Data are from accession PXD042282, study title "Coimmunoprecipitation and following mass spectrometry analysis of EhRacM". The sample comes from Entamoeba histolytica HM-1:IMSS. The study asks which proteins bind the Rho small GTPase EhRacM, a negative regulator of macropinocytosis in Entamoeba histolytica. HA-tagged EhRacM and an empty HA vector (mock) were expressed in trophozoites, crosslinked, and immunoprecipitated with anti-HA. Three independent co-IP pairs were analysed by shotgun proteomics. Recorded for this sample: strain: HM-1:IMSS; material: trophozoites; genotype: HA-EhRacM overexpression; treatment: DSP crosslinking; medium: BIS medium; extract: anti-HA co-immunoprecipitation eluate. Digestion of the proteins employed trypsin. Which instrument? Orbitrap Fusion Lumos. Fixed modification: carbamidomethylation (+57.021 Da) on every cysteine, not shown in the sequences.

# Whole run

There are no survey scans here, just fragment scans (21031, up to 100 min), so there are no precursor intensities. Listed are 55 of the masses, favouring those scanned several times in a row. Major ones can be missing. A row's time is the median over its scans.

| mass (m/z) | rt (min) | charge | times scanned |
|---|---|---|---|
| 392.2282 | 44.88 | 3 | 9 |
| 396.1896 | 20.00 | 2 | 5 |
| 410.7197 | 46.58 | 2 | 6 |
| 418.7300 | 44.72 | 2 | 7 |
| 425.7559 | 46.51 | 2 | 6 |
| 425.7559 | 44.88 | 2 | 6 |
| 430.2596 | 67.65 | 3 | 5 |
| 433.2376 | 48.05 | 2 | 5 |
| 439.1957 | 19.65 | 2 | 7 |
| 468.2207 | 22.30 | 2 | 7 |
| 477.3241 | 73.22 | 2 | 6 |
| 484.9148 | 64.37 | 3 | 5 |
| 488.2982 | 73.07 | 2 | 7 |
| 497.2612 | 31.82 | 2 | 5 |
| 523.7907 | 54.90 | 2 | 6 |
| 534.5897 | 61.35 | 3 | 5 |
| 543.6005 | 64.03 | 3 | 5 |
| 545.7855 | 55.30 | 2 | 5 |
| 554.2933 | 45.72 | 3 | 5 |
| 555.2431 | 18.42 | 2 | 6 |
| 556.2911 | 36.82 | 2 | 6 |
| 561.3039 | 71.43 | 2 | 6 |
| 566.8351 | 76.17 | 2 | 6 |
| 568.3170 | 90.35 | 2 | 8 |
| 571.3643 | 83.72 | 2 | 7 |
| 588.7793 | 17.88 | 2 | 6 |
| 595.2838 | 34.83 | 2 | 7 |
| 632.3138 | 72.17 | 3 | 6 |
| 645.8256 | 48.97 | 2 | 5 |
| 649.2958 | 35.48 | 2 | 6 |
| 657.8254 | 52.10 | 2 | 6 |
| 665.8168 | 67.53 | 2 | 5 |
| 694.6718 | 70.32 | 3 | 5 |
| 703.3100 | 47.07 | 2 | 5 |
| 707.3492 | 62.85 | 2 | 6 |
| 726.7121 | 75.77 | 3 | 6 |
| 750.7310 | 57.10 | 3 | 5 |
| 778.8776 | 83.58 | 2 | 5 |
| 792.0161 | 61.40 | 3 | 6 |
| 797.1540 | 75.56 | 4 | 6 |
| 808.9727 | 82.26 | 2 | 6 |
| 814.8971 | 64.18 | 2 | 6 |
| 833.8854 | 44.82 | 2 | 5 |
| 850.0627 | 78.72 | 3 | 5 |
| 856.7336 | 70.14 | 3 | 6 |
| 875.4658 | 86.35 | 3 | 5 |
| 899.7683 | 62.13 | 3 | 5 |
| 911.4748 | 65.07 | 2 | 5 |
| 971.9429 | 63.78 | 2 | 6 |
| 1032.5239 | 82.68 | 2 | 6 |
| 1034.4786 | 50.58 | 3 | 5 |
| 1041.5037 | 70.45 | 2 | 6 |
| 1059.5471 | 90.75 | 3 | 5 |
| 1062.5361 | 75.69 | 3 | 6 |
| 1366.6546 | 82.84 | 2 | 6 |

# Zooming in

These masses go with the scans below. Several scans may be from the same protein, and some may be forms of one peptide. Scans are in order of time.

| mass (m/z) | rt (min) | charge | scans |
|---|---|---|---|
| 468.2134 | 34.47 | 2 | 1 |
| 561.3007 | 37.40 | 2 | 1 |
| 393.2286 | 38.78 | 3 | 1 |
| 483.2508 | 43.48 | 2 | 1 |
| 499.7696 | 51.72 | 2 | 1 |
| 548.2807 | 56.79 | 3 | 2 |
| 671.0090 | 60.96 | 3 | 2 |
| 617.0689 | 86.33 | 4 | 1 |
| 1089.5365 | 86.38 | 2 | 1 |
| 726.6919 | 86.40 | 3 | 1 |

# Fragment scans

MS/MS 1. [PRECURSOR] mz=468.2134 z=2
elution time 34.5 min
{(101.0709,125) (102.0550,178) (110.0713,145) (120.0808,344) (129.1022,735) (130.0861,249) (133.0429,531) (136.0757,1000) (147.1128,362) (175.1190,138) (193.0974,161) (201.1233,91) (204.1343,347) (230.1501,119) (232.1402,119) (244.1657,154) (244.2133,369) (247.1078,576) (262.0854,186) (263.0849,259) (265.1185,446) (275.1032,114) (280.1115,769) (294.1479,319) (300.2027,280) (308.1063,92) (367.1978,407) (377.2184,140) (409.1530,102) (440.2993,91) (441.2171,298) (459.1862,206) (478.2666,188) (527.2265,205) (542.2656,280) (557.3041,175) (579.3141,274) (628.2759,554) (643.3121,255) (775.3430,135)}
What each peak is:
102.0550,a1
120.0808,imm F
129.1022,y1-18
130.0861,y1-17
136.0757,imm Y
147.1128,y1
230.1501,y2-64
265.1185,a2
275.1032,b2-18
294.1479,y2
377.2184,y3-64
441.2171,y3
478.2666,y4-64
542.2656,y4
579.3141,y5-64
643.3121,y5
Hits:
  EYTTFM(+15.99)K, probability 99%
From: Pyruvate kinase (EHI_098420, C4LXC4)

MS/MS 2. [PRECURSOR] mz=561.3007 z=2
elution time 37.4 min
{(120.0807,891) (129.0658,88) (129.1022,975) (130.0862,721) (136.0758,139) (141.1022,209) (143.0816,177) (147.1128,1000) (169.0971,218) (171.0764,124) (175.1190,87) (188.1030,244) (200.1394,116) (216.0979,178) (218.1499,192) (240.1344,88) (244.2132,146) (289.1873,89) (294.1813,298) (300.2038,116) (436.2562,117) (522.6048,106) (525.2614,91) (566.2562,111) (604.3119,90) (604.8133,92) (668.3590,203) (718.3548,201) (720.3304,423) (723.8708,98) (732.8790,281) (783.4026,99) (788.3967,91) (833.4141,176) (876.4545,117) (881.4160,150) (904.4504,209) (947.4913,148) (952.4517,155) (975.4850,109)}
What each peak is:
129.1022,y1-18
130.0862,y1-17
136.0758,imm Y
147.1128,y1
200.1394,y2-18
218.1499,y2
289.1873,y3
720.3304,b6
833.4141,b7
876.4545,a8
904.4504,b8
947.4913,y9-18
975.4850,b9
Hits:
  RYDVGEIAAK, probability 90%
From: Protein SCAI (EHI_186790, C4LVP6)

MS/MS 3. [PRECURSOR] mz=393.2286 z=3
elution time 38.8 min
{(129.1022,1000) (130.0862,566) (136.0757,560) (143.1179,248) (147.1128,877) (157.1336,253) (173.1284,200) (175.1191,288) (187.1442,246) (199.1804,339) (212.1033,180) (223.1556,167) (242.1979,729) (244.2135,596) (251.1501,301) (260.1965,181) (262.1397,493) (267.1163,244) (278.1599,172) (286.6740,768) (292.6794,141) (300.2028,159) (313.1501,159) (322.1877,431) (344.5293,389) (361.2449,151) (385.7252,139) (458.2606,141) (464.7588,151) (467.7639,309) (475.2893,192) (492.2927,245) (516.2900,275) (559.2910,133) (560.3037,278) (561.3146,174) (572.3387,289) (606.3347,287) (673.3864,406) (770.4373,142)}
What each peak is:
129.1022,y1-18
130.0862,y1-17
147.1128,y1
157.1336,a2
260.1965,y2
278.1599,y5-17^2+
286.6740,y5^2+
313.1501,int(PNT)
322.1877,b3
361.2449,y3
458.2606,y4-17
475.2893,y4
492.2927,b5
516.2900,b10^2+
572.3387,y5
606.3347,b6
Hits:
  AIHIGNPNTIK, probability 99%
From: Pyruvate kinase (EHI_098420, C4LXC4)

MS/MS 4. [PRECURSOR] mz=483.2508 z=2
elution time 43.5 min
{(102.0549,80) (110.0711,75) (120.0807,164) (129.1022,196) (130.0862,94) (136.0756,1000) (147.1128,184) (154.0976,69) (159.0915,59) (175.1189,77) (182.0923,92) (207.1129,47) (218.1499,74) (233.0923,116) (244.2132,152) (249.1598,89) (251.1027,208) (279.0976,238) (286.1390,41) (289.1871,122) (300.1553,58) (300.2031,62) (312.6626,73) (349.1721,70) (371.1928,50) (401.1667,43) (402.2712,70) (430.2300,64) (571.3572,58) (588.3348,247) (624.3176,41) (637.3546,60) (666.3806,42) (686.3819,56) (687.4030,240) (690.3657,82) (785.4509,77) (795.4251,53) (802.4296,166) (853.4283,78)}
Compared with scan 2, this peptide measures about 156.10 Da lighter. Recurring here: that scan's y1, y2 and y3.
What each peak is:
102.0549,imm E
129.1022,y1-18
130.0862,y1-17
136.0756,imm Y
147.1128,y1
218.1499,y2
251.1027,a2
279.0976,b2
286.1390,int(VGE)
289.1871,y3
300.1553,int(GEI)
371.1928,int(GEIA)
401.1667,int(DVGE)
402.2712,y4
588.3348,y6
687.4030,y7
802.4296,y8
Hits:
  YDVGEIAAK, probability 99%
From: Protein SCAI (EHI_186790, C4LVP6)

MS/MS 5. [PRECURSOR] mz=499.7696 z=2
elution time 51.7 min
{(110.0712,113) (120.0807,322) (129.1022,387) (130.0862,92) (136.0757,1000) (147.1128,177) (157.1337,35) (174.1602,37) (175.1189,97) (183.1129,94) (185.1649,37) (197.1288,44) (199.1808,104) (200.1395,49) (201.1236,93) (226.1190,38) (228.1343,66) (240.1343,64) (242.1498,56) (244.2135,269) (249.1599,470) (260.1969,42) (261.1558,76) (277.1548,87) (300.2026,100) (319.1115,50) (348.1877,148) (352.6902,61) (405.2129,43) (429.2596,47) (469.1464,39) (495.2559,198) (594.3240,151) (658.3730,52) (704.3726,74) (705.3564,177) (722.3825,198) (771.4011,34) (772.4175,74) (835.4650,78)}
What each peak is:
120.0807,imm F
129.1022,y1-18
130.0862,y1-17
136.0757,imm Y
147.1128,y1
200.1395,int(QV-28)
228.1343,int(QV)
242.1498,int(LQ)
249.1599,a2
261.1558,y2
277.1548,b2
348.1877,y3
352.6902,y6-18^2+
405.2129,b3
495.2559,y4
594.3240,y5
704.3726,y6-18
705.3564,y6-17
722.3825,y6
835.4650,y7
Hits:
  YLQVFSNK, probability 99%
From: Protein SCAI (EHI_186790, C4LVP6)

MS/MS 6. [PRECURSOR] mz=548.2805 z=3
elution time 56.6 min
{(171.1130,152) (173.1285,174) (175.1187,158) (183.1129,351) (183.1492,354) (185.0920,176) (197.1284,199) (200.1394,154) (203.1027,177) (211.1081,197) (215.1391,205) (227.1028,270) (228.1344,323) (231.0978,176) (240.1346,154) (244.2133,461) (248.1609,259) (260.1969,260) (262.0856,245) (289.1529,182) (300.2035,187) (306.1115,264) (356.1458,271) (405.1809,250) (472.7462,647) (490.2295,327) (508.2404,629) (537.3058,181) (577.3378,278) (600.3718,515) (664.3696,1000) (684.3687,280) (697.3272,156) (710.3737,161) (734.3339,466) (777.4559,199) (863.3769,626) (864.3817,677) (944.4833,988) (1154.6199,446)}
What each peak is:
200.1394,a2
211.1081,b2-17
228.1344,b2
248.1609,y2
472.7462,y8^2+
577.3378,y5-18
697.3272,int(PHDSIF)
710.3737,y6
944.4833,y8
1154.6199,y10
Hits:
  LNTCPLPHDSIFTK, probability 90%
From: Protein SCAI (EHI_186790, C4LVP6)
Likely interfering peptide: KEYSPEEISAM(+15.99)VIK, 3+, precursor 547.28. Ions: y2 260.1969, b4 508.2404, y6 664.3696, b6 734.3339, y7 777.4559, b7 863.3769

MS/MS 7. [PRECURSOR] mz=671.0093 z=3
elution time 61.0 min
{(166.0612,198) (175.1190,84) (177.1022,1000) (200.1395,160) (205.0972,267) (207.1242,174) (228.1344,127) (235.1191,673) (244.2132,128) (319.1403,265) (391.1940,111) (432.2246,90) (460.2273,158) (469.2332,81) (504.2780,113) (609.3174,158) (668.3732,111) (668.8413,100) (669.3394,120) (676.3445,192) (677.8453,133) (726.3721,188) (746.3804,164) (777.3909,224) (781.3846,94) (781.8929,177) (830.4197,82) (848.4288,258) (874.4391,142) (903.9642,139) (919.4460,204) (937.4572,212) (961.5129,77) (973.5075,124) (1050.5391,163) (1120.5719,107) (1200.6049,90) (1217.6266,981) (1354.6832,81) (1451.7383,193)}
What each peak is:
175.1190,y1
177.1022,a2
200.1395,int(NL-28)
205.0972,b2
207.1242,int(PH-28)
228.1344,int(NL)
235.1191,int(PH)
319.1403,b3
391.1940,y3
432.2246,b4
460.2273,int(QPHP)
504.2780,y4
609.3174,y10^2+
668.8413,y11-18^2+
669.3394,y11-17^2+
677.8453,y11^2+
726.3721,y12^2+
746.3804,y6
781.8929,y13-17^2+
874.4391,y7
903.9642,y15^2+
973.5075,y8
1120.5719,y9
1200.6049,y10-17
1217.6266,y10
1354.6832,y11
1451.7383,y12
Hits:
  GFNLQPHPFVQNQLSER, probability 99%
From: Pyruvate kinase (EHI_098420, C4LXC4)

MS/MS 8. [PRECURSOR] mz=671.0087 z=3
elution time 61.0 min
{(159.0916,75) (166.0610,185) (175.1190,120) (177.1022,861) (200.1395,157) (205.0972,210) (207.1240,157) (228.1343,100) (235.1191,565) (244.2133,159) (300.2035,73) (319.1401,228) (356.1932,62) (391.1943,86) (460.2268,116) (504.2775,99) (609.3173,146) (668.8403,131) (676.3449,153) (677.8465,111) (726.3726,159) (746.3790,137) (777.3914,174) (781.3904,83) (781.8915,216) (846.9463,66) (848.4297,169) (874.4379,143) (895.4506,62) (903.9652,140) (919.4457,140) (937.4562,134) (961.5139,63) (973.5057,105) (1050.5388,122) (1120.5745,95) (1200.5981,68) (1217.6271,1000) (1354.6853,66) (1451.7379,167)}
Same precursor as scan 7 and at about the same time. Shared peaks include scan 7's y9, y10, y10^2+, y11, y11^2+, y12, y12^2+ and y15^2+.
What each peak is:
175.1190,y1
177.1022,a2
200.1395,int(NL-28)
205.0972,b2
207.1240,int(PH-28)
228.1343,int(NL)
235.1191,int(PH)
319.1401,b3
356.1932,int(NLQ)
391.1943,y3
460.2268,int(QPHP)
504.2775,y4
609.3173,y10^2+
668.8403,y11-18^2+
677.8465,y11^2+
726.3726,y12^2+
746.3790,y6
781.3904,y13-18^2+
781.8915,y13-17^2+
846.9463,y14^2+
874.4379,y7
895.4506,y15-17^2+
903.9652,y15^2+
973.5057,y8
1120.5745,y9
1200.5981,y10-17
1217.6271,y10
1354.6853,y11
1451.7379,y12
Hits:
  GFNLQPHPFVQNQLSER, probability 99%
From: Pyruvate kinase (EHI_098420, C4LXC4)

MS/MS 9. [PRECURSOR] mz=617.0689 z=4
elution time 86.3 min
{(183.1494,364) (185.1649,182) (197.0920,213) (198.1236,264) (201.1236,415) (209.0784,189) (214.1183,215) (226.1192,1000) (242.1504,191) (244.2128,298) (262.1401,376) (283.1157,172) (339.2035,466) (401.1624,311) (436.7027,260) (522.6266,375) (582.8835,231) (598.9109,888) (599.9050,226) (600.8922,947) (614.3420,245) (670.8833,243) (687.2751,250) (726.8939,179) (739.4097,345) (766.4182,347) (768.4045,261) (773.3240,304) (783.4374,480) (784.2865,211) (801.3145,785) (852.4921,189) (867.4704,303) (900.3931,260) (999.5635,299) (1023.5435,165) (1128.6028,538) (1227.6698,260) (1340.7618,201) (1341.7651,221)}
What each peak is:
197.0920,b2-17
198.1236,int(PQ-28)
214.1183,b2
226.1192,int(PQ)
242.1504,int(QL)
262.1401,y2
339.2035,int(PQL)
401.1624,b7^2+
522.6266,y13^3+
614.3420,y10^2+
670.8833,y11^2+
739.4097,y6
773.3240,a7
783.4374,y13^2+
784.2865,b7-17
801.3145,b7
852.4921,y7
900.3931,b8
999.5635,y8
1128.6028,y9
1227.6698,y10
1340.7618,y11
1341.7651,y11 M+1
Hits:
  VNSSHM(+15.99)EVPQLVEFIHQLVDK, probability 99%
From: Pyruvate kinase (EHI_098420, C4LXC4)

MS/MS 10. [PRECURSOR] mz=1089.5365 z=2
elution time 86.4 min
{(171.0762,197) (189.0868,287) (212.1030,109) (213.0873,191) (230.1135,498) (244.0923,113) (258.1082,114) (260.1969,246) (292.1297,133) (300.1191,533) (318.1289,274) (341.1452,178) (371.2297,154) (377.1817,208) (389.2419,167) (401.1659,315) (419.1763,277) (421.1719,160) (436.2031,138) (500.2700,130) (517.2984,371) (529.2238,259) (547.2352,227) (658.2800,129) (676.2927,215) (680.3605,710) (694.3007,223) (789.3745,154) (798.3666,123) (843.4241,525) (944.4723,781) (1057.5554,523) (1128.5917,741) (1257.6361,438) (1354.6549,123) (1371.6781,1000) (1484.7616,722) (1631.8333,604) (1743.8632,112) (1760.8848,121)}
What each peak is:
171.0762,b2-18
189.0868,b2
212.1030,int(TQ-18)
230.1135,int(TQ)
244.0923,int(NE)
258.1082,int(QE)
260.1969,y2
292.1297,int(YQ)
300.1191,b3-18
318.1289,b3
371.2297,y3-18
377.1817,int(TQF)
389.2419,y3
401.1659,b4-18
419.1763,b4
421.1719,int(YQE)
500.2700,y4-17
517.2984,y4
529.2238,b5-18
547.2352,b5
676.2927,b6-18
680.3605,y5
694.3007,b6
789.3745,b7-18
843.4241,y6
944.4723,y7
1057.5554,y8
1128.5917,y9
1257.6361,y10
1354.6549,y11-17
1371.6781,y11
1484.7616,y12
1631.8333,y13
Hits:
  TSETQFLNEALTYYQEIK, probability 99%
From: Protein SCAI (EHI_186790, C4LVP6)

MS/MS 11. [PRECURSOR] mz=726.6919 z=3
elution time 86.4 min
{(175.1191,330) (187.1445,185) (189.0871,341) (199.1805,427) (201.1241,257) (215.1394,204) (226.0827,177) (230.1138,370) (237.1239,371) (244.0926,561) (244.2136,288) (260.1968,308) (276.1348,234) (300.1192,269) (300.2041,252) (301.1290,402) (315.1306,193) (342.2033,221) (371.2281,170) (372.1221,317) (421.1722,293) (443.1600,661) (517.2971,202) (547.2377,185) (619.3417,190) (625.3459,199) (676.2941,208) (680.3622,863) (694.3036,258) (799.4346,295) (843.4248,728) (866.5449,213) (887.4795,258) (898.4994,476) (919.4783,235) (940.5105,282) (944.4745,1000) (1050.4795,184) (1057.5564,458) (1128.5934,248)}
The same neutral mass as scan 10, at another charge and at about the same time. Shared peaks include that scan's b6, y2, y4, y5, y6, y7, y8 and y9.
What each peak is:
187.1445,int(LT-28)
189.0871,b2
215.1394,int(LT)
226.0827,int(NE-18)
230.1138,int(TQ)
244.0926,int(NE)
260.1968,y2
276.1348,int(QF)
300.1192,b3-18
315.1306,int(NEA)
371.2281,y3-18
421.1722,int(YQE)
517.2971,y4
547.2377,b5
676.2941,b6-18
680.3622,y5
694.3036,b6
843.4248,y6
944.4745,y7
1050.4795,b9
1057.5564,y8
1128.5934,y9
Hits:
  TSETQFLNEALTYYQEIK, probability 99%
From: Protein SCAI (EHI_186790, C4LVP6)

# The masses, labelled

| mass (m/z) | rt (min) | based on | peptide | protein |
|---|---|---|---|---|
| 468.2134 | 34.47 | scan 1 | EYTTFM(+15.99)K | Pyruvate kinase (C4LXC4) |
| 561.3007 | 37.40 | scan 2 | RYDVGEIAAK | Protein SCAI (C4LVP6) |
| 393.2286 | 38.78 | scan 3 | AIHIGNPNTIK | Pyruvate kinase (C4LXC4) |
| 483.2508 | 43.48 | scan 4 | YDVGEIAAK | Protein SCAI (C4LVP6) |
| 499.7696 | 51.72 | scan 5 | YLQVFSNK | Protein SCAI (C4LVP6) |
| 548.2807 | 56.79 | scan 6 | LNTCPLPHDSIFTK | Protein SCAI (C4LVP6) |
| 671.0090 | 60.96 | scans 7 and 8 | GFNLQPHPFVQNQLSER | Pyruvate kinase (C4LXC4) |
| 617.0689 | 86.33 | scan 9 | VNSSHM(+15.99)EVPQLVEFIHQLVDK | Pyruvate kinase (C4LXC4) |
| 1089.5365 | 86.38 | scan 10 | TSETQFLNEALTYYQEIK | Protein SCAI (C4LVP6) |
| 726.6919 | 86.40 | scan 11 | TSETQFLNEALTYYQEIK | Protein SCAI (C4LVP6) |

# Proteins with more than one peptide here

- Scans 1, 3, 7, 8 and 9: 4 peptides of Pyruvate kinase (EHI_098420, C4LXC4). These scans cover residues 28-48, 93-103, 146-162 and 246-252 of its 321 residues.
- Scans 2, 4, 5, 6, 10 and 11: 5 peptides of Protein SCAI (EHI_186790, C4LVP6). These scans cover residues 80-89, 101-118, 399-412 and 417-424 of its 559 residues.